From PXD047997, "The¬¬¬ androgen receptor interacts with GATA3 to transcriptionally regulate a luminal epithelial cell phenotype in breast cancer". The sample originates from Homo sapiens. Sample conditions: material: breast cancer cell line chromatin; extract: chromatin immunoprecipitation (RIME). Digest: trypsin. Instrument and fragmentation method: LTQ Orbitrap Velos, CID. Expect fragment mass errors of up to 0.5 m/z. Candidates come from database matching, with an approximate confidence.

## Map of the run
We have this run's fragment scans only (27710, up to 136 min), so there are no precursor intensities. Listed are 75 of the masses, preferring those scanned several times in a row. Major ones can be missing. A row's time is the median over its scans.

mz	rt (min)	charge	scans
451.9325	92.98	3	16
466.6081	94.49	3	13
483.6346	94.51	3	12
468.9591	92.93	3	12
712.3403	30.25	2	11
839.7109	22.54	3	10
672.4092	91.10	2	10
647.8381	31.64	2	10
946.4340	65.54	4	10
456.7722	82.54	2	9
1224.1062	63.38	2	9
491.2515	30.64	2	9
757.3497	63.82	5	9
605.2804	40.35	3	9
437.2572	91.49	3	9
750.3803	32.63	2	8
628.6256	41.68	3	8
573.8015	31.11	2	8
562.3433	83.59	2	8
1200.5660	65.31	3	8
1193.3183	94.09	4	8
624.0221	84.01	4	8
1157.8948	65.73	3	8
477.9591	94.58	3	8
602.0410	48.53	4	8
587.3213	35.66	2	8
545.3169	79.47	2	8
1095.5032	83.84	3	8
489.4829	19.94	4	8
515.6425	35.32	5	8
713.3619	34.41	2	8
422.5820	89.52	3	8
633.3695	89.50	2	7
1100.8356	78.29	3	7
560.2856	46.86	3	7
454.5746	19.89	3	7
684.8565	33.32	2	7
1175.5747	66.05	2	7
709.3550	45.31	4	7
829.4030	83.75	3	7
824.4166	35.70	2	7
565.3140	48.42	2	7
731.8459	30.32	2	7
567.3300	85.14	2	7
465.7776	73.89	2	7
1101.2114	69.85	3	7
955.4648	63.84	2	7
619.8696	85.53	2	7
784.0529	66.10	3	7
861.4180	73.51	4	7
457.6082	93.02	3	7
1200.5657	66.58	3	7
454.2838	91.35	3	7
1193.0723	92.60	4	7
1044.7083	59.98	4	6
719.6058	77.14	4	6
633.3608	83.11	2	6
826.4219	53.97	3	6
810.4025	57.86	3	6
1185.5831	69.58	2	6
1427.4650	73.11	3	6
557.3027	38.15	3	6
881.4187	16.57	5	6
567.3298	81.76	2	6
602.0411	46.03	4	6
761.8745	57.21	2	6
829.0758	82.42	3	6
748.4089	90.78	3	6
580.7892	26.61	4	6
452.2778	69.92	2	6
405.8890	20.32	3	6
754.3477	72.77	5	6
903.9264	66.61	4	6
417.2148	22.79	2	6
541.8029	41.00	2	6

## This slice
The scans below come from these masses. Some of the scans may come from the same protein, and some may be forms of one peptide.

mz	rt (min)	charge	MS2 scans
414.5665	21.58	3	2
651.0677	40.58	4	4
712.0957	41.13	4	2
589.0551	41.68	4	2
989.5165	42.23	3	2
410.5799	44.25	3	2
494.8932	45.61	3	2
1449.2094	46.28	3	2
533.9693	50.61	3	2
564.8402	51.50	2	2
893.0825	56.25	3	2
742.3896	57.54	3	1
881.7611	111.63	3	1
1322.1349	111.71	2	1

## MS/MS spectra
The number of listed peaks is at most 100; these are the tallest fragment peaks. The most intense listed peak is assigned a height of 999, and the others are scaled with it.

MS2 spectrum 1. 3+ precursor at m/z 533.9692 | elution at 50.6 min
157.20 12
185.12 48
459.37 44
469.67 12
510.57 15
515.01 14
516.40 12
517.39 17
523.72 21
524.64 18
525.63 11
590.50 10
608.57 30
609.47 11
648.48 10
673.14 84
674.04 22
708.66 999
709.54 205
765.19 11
ID: LAATSASARVVAAGAQR (confidence 0.60)
Protein: NADH dehydrogenase [ubiquinone] 1 alpha subcomplex subunit 10, mitochondrial (NDUFA10, O95299), if the peptide is right
Explained peaks:
b2	185.12
b8	673.14
b8 iso1	674.04
y15++	708.66

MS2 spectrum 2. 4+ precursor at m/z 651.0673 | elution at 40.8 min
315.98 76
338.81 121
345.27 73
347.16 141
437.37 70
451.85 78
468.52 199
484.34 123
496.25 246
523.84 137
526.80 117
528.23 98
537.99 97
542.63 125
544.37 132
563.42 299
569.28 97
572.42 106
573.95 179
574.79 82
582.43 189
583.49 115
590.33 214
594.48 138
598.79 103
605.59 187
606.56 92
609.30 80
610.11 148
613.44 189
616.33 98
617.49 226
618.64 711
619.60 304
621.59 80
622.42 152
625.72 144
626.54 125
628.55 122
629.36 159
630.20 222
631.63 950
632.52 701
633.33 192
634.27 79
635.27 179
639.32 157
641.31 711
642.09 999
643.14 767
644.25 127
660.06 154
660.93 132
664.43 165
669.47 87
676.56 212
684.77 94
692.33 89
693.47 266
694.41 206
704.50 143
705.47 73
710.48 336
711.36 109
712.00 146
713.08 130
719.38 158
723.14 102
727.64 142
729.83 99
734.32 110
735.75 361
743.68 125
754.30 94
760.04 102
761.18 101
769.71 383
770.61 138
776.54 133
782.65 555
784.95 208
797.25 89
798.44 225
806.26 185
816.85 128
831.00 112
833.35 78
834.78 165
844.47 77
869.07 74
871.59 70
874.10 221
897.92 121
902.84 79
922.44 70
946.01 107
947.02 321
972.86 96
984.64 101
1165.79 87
ID: QKPQEVPQEN(+0.98)GMEDPSISFSKPK (confidence 0.70) / QKPQEVPQ(+0.98)ENGMEDPSISFSKPK (confidence 0.10) / Q(+0.98)KPQEVPQENGMEDPSISFSKPK (confidence 0.10) / QKPQ(+0.98)EVPQENGMEDPSISFSKPK (confidence 0.05)
Protein: Nucleolar protein 56 (NOP56, O00567)
Explained peaks, assuming the first:
b10++	590.33
b11++	618.64
y17+++	631.63
b6-H2O	692.33
y6	693.47
b6	710.48
b6 iso1	711.36
y13++	712.00
y14++	769.71
y21+++	782.65
b14++ or y7	806.26
y16++	897.92

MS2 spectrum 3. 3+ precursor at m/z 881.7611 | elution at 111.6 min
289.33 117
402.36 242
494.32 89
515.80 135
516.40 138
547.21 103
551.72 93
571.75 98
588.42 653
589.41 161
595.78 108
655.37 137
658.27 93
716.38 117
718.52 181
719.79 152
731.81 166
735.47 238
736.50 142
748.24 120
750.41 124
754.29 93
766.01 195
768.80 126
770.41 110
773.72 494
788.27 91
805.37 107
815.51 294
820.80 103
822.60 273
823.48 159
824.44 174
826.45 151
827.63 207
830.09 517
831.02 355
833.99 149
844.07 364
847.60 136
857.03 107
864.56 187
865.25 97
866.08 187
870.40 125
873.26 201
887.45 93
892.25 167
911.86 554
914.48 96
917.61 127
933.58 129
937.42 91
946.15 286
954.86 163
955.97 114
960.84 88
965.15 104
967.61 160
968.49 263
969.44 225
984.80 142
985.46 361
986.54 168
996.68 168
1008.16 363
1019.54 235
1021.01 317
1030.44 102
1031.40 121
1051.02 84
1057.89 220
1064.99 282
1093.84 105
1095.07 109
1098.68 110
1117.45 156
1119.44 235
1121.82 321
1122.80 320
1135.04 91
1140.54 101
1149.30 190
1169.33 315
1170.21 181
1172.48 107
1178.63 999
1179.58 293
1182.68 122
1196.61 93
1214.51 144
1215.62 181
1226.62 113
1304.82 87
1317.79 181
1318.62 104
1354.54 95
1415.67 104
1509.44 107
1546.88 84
ID: ATGATQQDAN(+0.98)ASSLLDIYSFWLNR (confidence 0.90)
Protein: a variant or close relative of Nucleolar and coiled-body phosphoprotein 1 (NOLC1, Q14978)
Explained peaks:
y2	289.33
y3 or b5	402.36
y4	588.42
y4 iso1	589.41
b7	658.27
y5	735.47
y5 iso1	736.50
b16++	773.72
y6	822.60
y6 iso1	823.48
b9-H2O	826.45
b17++	830.09
b18++	911.86
y7-H2O	967.61
y7	985.46
y7 iso1	986.54
b11	1030.44
y18++	1057.89
y8	1098.68
b12	1117.45
y19++ or b21++	1121.82
b22-H2O++	1169.33
y20++	1172.48
b14	1317.79
b14 iso1	1318.62

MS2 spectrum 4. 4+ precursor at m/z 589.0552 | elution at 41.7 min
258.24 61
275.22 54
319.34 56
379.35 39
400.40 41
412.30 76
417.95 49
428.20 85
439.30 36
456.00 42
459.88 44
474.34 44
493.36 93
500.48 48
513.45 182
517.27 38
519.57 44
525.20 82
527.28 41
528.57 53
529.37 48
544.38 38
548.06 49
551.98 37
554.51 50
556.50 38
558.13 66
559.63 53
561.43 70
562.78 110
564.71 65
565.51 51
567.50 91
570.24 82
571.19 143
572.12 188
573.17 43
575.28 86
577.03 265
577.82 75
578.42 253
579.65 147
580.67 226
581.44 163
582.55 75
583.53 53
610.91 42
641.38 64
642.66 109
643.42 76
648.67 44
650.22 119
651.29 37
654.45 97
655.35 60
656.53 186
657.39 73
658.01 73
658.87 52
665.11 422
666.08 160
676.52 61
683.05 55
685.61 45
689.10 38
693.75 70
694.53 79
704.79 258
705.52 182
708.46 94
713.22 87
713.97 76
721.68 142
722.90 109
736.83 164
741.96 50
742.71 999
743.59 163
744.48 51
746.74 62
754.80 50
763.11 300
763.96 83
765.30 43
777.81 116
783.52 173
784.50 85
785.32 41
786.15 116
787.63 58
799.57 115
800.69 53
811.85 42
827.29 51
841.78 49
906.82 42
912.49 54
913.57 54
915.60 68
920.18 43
ID: KLADRESALASADLEEEIHQK (confidence 0.99)
Protein: RNA-binding protein 34 (RBM34, P42696)
Explained peaks:
y2	275.22
y3	412.30
b4	428.20
y8++	513.45
y4	525.20
b11++	572.12
y11++	650.22
y5	654.45
b13++	665.11
y19+++	704.79
b6 or b14-NH3++	713.22
b14++	721.68
y20+++	742.71
y6	783.52
y6 iso1	784.50
b15++	786.15
y7	912.49

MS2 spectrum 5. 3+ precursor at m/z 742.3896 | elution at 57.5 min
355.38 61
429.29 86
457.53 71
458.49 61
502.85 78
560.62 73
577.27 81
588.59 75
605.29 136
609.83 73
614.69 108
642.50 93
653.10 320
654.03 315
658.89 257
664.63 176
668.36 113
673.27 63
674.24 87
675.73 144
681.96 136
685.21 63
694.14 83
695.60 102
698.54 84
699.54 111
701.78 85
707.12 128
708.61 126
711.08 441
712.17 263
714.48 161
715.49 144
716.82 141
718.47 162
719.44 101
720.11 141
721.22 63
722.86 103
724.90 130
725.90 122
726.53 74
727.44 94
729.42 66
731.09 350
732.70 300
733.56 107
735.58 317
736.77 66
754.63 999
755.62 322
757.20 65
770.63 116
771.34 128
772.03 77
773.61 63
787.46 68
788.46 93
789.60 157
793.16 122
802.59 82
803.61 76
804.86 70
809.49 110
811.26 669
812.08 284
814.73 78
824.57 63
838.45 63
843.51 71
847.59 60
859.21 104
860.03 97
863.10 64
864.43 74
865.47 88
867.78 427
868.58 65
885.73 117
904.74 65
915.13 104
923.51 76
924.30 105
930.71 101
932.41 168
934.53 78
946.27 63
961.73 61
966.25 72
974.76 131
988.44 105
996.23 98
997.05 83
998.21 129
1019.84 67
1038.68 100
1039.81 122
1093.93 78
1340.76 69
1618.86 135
ID: FSQELLSN(+0.98)GELNHLPLKER (confidence 0.75) / FSQELLSNGELN(+0.98)HLPLKER (confidence 0.20)
Protein: Nucleolar transcription factor 1 (UBTF, P17480)
Explained peaks, assuming the first:
y9++	560.62
b5	605.29
y5	642.50
y11++	653.10
y17+++	664.63
y12++	711.08
b6	718.47
b13++	735.58
y13++	754.63
b7-H2O	787.46
b7-NH3	788.46
y14++	811.26
y15++	867.78
y16++	932.41
b17++	961.73
y17++	996.23
y18++	1039.81

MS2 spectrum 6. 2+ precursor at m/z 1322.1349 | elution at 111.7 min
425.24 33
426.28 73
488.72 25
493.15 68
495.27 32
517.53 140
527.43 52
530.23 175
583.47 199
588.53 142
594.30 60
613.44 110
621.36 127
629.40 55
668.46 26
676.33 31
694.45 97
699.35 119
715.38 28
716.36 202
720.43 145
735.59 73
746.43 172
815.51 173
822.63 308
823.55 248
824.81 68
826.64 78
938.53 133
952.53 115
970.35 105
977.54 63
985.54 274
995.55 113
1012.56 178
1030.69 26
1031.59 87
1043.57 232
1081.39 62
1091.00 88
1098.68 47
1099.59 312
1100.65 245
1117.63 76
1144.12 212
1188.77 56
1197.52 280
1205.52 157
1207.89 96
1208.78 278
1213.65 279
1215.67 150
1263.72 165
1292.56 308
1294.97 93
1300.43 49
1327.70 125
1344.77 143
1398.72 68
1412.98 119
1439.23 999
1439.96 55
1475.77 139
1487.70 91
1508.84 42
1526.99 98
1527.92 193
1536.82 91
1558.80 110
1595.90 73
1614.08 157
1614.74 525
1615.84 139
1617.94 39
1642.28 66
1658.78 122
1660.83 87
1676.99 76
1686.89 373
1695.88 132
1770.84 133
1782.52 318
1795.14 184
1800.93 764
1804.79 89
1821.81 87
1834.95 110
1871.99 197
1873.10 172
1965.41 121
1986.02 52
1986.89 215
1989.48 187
The same neutral mass as scan 3, in a different charge state and at about the same time. The peaks in common include scan 3's b11, b12, y4, y5, y6, y7 and y8.
ID: ATGATQQDAN(+0.98)ASSLLDIYSFWLNR (confidence 0.85) / ATGATQQ(+0.98)DANASSLLDIYSFWLNR (confidence 0.05)
Protein: a variant or close relative of Nucleolar and coiled-body phosphoprotein 1 (NOLC1, Q14978)
Explained peaks, assuming the first:
b6	530.23
y4	588.53
y5	735.59
y6	822.63
b9-H2O	826.64
y7	985.54
b11-H2O	1012.56
b11	1030.69
y8	1098.68
b12-H2O	1099.59
b12-H2O iso1	1100.65
b12	1117.63
y21++	1207.89
y9	1213.65
b14-NH3	1300.43
y11	1439.96
y12-H2O	1508.84
y12	1526.99
y13-H2O	1595.90
y13	1614.08
b17	1658.78
b18-NH3	1804.79
b18	1821.81
y17	1986.02

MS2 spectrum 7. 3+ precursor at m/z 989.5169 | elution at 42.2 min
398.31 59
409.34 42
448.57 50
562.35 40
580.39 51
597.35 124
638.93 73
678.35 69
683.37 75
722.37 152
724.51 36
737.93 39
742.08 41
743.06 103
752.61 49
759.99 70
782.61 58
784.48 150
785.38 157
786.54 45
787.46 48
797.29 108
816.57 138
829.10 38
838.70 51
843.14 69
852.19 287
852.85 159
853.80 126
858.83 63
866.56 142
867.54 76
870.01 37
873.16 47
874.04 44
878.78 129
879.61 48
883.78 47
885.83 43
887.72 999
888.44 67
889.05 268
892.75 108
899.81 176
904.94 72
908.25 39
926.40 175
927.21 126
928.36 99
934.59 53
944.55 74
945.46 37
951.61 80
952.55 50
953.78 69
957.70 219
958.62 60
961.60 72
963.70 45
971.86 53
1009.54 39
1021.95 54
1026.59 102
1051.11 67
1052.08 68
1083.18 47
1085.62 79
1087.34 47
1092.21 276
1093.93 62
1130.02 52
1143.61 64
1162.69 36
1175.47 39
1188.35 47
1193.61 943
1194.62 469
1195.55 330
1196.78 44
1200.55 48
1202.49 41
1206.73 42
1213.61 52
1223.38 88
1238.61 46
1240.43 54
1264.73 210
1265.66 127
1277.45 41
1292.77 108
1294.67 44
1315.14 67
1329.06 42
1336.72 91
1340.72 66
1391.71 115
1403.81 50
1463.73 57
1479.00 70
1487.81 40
ID: ALQRPSAAAPQAEN(+0.98)GPAAAPAVAAPAATEAPK (confidence 0.85)
Protein: Spliceosome associated factor 3, U4/U6 recycling protein (SART3, Q15020)
Explained peaks:
y13++	597.35
b7	724.51
y17++	752.61
y8	784.48
b17++	816.57
b18++	852.19
b9	866.56
b9 iso1	867.54
b19++	887.72
y10	926.40
y10 iso1	927.21
b10	963.70
y23++	1051.11
b24++	1092.21
b12	1162.69
y13	1193.61
y13 iso1	1194.62
y14	1264.73
y14 iso1	1265.66
y30++	1391.71
b15	1463.73

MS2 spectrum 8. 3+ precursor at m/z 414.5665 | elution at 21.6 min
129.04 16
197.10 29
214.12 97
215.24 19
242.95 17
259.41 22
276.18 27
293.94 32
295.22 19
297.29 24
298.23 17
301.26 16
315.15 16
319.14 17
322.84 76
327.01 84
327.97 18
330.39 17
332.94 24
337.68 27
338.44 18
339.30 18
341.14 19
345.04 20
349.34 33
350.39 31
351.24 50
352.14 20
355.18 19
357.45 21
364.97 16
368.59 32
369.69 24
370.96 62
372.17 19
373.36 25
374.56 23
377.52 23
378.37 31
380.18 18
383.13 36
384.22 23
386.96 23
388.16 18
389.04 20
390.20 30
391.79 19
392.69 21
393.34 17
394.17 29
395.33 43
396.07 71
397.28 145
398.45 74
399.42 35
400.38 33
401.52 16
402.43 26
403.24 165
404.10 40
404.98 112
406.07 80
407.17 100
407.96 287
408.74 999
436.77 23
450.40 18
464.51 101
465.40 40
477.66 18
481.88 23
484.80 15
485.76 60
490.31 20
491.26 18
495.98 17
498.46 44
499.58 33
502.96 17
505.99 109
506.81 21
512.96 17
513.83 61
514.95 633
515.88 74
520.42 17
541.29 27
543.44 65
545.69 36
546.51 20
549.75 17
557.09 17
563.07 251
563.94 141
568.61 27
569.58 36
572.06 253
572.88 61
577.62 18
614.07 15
ID: VNTLIRPDGEK (confidence 0.90) / DPTNLQGKLQK (confidence 0.05)
Protein: Large ribosomal subunit protein uL23 (RPL23A, P62750)
Explained peaks, assuming the first:
b2	214.12
y2	276.18
y7++	407.96
parent-H2O+++	408.74
y8++	464.51
y9-H2O++	505.99
y9++	514.95
b5	541.29
y10++	572.06

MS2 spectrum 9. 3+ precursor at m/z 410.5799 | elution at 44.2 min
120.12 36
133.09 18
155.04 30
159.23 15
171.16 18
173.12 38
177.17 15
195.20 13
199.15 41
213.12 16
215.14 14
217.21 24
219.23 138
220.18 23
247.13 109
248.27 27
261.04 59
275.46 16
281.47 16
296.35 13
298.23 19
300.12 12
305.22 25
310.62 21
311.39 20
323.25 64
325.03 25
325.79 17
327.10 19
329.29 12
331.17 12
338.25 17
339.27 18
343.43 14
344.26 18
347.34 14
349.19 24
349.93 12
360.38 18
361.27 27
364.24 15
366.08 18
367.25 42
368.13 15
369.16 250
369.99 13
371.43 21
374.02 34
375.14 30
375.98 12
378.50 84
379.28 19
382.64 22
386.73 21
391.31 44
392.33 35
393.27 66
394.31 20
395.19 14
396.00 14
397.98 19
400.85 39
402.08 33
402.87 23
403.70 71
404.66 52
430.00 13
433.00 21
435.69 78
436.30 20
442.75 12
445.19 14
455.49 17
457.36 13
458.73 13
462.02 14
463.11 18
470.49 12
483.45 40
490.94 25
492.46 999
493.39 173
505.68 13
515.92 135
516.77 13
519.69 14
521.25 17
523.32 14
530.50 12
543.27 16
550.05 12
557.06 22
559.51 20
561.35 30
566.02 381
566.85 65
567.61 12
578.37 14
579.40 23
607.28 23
ID: VFLN(+0.98)GNKLPVK (confidence 0.60) / VFLNGN(+0.98)KLPVK (confidence 0.20)
Protein: DNA topoisomerase 2-alpha (TOP2A, P11388), if the peptide is right
Explained peaks, assuming the first:
imm(F)	120.12
a2	219.23
b2	247.13
y7++	378.50
y9++	492.46
y10++	566.02

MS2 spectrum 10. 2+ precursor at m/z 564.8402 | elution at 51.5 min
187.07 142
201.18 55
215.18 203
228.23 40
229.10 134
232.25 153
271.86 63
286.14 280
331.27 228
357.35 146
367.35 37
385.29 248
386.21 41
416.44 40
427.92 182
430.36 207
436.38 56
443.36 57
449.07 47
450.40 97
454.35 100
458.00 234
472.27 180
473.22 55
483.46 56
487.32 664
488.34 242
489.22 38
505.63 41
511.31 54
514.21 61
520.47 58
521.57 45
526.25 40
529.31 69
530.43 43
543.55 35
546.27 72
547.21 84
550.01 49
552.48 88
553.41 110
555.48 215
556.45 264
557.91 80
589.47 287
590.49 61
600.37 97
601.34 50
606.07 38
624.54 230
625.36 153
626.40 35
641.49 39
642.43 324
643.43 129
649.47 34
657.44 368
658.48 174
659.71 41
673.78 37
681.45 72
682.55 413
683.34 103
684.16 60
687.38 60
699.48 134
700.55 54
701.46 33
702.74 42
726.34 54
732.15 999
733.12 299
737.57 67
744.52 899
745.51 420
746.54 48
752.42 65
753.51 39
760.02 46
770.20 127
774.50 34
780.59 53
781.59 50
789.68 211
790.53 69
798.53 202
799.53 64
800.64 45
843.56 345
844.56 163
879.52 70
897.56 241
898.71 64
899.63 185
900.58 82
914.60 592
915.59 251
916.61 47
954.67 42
ID: TLAVSGLGVVGR (confidence 0.99)
Protein: DNA topoisomerase 2-alpha (TOP2A, P11388)
Explained peaks:
b2	215.18
y2	232.25
b3	286.14
y3	331.27
a4	357.35
b4-H2O	367.35
b4	385.29
b4 iso1	386.21
y4	430.36
b5-H2O	454.35
y10++	458.00
b5	472.27
b5 iso1	473.22
y5	487.32
y5 iso1	488.34
b6-H2O	511.31
b6	529.31
y6	600.37
y6 iso1	601.34
b7	642.43
b7 iso1	643.43
y7	657.44
y7 iso1	658.48
b8-H2O	681.45
b8	699.48
b8 iso1	700.55
y8	744.52
y8 iso1	745.51
b9-H2O	780.59
b9	798.53
b9 iso1	799.53
y9	843.56
y9 iso1	844.56
b10-H2O	879.52
b10	897.56
b10 iso1	898.71
y10	914.60
y10 iso1	915.59
b11	954.67

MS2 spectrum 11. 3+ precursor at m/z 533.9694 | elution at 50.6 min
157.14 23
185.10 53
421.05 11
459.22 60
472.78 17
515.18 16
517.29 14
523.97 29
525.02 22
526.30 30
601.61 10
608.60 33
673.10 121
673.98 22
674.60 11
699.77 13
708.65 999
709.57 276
ID: LAATSASARVVAAGAQR (confidence 0.60)
Protein: NADH dehydrogenase [ubiquinone] 1 alpha subcomplex subunit 10, mitochondrial (NDUFA10, O95299), if the peptide is right
Explained peaks:
b2	185.10
b6	515.18
y14++ or b8	673.10
y15++	708.65

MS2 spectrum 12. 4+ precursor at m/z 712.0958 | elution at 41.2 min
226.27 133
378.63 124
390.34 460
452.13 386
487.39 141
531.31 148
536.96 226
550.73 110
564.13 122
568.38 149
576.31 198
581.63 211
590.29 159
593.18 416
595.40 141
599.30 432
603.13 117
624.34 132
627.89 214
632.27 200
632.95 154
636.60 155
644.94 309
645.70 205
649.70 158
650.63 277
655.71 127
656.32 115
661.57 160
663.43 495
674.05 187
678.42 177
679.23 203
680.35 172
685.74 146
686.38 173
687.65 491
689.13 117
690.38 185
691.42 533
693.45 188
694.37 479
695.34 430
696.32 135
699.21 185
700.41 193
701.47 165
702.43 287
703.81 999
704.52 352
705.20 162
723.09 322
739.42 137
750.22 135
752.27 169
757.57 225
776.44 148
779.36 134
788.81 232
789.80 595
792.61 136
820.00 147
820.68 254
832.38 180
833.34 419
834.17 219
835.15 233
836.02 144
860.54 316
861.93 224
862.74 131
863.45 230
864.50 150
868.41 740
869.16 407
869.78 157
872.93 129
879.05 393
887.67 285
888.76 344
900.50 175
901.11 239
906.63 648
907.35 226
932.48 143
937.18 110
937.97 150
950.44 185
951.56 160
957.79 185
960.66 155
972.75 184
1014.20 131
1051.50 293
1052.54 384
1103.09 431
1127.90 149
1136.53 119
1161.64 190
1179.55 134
ID: KNN(+0.98)RQPYAVSELAGHQTSAESWGTGR (confidence 0.35) / KN(+0.98)NRQPYAVSELAGHQTSAESWGTGR (confidence 0.35) / KNNRQ(+0.98)PYAVSELAGHQTSAESWGTGR (confidence 0.25)
Protein: Large ribosomal subunit protein uL4 (RPL4, P36578)
Explained peaks, assuming the first:
y4	390.34
b7++	452.13
b8++	487.39
b9++	536.96
y5	576.31
b16+++	599.30
b11++	644.94
y6	663.43
y13++	687.65
y14++	723.09
b6	739.42
y15++	779.36
y7	792.61
y8	863.45
y8 iso1	864.50
y17++	887.67
y25+++	906.63
y9-H2O	932.48
y18++	937.18
y9	950.44
y19++	972.75
y10	1051.50
y11-H2O	1161.64
y11	1179.55

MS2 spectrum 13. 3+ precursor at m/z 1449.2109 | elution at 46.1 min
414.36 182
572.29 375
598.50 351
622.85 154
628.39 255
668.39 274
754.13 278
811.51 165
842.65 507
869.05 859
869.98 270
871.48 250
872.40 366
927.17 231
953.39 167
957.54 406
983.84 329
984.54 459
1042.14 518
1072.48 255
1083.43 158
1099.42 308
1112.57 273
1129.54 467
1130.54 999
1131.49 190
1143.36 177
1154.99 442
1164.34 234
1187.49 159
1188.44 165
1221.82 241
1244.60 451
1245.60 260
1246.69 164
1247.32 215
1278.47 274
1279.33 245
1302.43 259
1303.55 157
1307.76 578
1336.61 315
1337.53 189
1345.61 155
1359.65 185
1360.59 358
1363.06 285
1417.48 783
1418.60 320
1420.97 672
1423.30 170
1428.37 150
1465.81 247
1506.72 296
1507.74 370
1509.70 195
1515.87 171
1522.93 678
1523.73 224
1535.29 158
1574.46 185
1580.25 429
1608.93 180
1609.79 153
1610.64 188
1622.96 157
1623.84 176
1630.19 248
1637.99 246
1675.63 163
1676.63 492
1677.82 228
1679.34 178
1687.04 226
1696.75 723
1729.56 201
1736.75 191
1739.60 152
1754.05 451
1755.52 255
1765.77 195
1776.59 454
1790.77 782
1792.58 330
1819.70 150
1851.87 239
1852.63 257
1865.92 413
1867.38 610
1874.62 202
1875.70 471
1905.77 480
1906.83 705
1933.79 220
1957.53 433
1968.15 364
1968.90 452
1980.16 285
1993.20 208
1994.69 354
ID: VKLAADEDDDDDDEEDDDEDDDDDDFDDEEAEEKAPVK (confidence 0.99)
Protein: Nucleophosmin (NPM1, P06748)
Explained peaks:
y4	414.36
b6	598.50
y11++	622.85
y13++	754.13
y14++	811.51
b8	842.65
y15++	869.05
y8	871.48
b17++	953.39
b9	957.54
b10	1072.48
y19++	1099.42
y10-NH3	1112.57
y10	1129.54
y29+++	1130.54
b11	1187.49
y11	1244.60
y11 iso1	1245.60
y22++	1278.47
b12	1302.43
b12 iso1	1303.55
y12	1359.65
b24++	1363.06
b13	1417.48
b13 iso1	1418.60
b25++	1420.97
y13	1506.72
y26++	1522.93
y27++	1580.25
b28++	1608.93
y28++	1637.99
b15	1675.63
y15	1736.75
b16	1790.77
y16	1851.87
y32++	1874.62
b17	1905.77
y34++	1968.15
b35-H2O++	1993.20

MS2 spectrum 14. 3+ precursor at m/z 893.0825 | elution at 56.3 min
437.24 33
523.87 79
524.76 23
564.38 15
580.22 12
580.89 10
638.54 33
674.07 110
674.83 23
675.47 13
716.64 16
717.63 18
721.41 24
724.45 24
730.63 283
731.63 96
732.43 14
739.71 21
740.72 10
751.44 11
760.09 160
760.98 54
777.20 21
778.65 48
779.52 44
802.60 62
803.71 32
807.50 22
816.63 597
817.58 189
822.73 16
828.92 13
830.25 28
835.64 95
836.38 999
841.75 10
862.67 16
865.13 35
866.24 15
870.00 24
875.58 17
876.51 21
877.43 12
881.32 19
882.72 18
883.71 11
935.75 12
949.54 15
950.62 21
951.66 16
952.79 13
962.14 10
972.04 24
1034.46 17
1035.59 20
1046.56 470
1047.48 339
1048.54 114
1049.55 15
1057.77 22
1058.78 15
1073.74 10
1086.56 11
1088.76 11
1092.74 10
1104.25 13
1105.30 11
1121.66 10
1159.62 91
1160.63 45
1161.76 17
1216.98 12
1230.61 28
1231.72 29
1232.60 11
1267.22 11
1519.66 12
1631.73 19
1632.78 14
ID: none found

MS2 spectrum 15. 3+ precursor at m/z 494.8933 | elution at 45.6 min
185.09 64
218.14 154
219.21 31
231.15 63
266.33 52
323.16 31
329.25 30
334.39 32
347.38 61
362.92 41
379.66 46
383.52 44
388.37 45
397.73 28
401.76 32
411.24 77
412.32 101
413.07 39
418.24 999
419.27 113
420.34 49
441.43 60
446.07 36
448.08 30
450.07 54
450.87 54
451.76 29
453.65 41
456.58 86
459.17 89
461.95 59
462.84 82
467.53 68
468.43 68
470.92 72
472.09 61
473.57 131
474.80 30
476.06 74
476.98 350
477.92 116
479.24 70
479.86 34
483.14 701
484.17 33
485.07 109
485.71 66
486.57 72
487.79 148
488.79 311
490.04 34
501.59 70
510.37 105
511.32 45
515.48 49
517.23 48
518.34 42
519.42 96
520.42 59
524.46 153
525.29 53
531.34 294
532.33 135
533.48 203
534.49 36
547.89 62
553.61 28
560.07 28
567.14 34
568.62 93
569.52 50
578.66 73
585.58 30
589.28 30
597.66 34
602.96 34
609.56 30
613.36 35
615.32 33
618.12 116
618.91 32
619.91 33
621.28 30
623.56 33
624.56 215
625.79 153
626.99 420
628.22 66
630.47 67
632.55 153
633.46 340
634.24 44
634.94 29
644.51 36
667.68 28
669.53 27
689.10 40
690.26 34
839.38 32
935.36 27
ID: TRSSSSSSDGSPEAK (confidence 0.85)
Protein: HIRA-interacting protein 3 (HIRIP3, Q9BW71)
Explained peaks:
y2	218.14
b10++	476.98
y10++	483.14
parent-H2O+++	488.79
b5	519.42
y5	531.34
y5 iso1	532.33
b12++	568.62
b13-H2O++	624.56
b13++	633.46

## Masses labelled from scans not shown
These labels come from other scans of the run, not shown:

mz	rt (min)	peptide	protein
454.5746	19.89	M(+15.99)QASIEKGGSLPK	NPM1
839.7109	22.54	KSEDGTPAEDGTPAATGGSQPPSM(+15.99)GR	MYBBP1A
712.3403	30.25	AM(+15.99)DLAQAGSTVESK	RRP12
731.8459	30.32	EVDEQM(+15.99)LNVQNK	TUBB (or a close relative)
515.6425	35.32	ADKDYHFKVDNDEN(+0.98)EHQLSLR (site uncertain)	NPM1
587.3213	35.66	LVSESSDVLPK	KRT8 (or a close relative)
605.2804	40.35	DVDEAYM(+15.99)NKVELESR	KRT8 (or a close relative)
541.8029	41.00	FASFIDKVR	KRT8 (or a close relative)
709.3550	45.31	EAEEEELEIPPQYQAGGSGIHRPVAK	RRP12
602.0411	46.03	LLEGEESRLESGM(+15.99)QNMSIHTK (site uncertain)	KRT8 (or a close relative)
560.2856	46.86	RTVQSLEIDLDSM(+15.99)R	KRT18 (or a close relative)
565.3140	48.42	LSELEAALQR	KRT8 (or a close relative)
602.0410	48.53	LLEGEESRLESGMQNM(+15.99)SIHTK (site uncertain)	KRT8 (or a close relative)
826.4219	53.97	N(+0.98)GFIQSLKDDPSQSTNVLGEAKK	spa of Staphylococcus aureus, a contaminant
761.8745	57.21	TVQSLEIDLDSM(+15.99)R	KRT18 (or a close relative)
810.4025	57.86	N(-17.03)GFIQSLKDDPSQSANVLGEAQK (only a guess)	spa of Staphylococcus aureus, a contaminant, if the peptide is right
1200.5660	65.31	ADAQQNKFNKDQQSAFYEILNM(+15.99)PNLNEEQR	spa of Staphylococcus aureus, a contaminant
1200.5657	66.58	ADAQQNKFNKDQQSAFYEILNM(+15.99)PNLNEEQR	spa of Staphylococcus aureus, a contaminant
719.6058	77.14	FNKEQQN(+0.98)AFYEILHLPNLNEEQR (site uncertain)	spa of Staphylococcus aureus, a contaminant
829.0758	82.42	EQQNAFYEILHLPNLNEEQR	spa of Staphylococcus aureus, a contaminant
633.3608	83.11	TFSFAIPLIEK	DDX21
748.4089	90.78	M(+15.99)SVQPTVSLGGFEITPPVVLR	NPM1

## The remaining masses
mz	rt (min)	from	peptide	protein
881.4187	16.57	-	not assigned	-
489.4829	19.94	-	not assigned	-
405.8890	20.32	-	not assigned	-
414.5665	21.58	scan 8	VNTLIRPDGEK	RPL23A
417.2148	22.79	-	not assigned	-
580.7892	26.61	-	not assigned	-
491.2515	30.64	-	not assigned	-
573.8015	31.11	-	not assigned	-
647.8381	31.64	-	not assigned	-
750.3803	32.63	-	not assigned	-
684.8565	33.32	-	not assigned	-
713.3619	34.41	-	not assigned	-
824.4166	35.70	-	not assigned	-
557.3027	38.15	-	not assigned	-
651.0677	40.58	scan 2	QKPQEVPQEN(+0.98)GMEDPSISFSKPK (site uncertain)	NOP56
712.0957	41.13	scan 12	KNN(+0.98)RQPYAVSELAGHQTSAESWGTGR (site uncertain)	RPL4
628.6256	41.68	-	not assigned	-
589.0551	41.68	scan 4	KLADRESALASADLEEEIHQK	RBM34
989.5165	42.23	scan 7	ALQRPSAAAPQAEN(+0.98)GPAAAPAVAAPAATEAPK	SART3
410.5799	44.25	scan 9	VFLN(+0.98)GNKLPVK (uncertain)	TOP2A, if the peptide is right
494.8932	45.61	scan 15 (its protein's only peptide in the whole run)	TRSSSSSSDGSPEAK	HIRIP3 (rests on one peptide)
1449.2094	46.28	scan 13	VKLAADEDDDDDDEEDDDEDDDDDDFDDEEAEEKAPVK	NPM1
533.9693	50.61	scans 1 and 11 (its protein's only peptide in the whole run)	LAATSASARVVAAGAQR (uncertain)	NDUFA10, if the peptide is right (rests on one peptide)
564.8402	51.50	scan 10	TLAVSGLGVVGR	TOP2A
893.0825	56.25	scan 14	not assigned	-
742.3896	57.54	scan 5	FSQELLSN(+0.98)GELNHLPLKER (site uncertain)	UBTF
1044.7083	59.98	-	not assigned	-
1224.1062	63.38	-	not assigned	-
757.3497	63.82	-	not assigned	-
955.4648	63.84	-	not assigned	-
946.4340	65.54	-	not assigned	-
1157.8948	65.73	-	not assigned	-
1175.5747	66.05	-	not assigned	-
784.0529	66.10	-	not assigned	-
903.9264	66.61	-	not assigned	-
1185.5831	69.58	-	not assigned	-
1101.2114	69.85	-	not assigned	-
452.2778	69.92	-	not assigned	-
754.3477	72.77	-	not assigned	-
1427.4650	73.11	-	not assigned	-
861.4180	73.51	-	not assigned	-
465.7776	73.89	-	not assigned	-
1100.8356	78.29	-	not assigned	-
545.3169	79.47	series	likely an ethoxylated polymer, in a series with steps of C2H4O	-
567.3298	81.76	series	likely an ethoxylated polymer, in a series with steps of C2H4O	-
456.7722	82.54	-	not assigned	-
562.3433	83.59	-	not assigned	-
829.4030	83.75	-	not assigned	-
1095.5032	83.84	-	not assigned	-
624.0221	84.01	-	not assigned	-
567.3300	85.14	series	likely an ethoxylated polymer, in a series with steps of C2H4O	-
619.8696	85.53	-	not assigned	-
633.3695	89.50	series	likely an ethoxylated polymer, in a series with steps of C2H4O	-
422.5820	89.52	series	likely an ethoxylated polymer, in a series with steps of C2H4O	-
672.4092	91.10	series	likely an ethoxylated polymer, in a series with steps of C2H4O	-
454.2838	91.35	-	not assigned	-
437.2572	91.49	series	likely an ethoxylated polymer, in a series with steps of C2H4O	-
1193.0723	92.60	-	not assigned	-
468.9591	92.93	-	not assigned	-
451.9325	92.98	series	likely an ethoxylated polymer, in a series with steps of C2H4O	-
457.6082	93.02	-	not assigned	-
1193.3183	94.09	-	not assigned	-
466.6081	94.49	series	likely an ethoxylated polymer, in a series with steps of C2H4O	-
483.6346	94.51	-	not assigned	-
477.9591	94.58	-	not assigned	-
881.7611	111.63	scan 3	ATGATQQDAN(+0.98)ASSLLDIYSFWLNR	a variant or close relative of NOLC1
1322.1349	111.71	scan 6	ATGATQQDAN(+0.98)ASSLLDIYSFWLNR (site uncertain)	a variant or close relative of NOLC1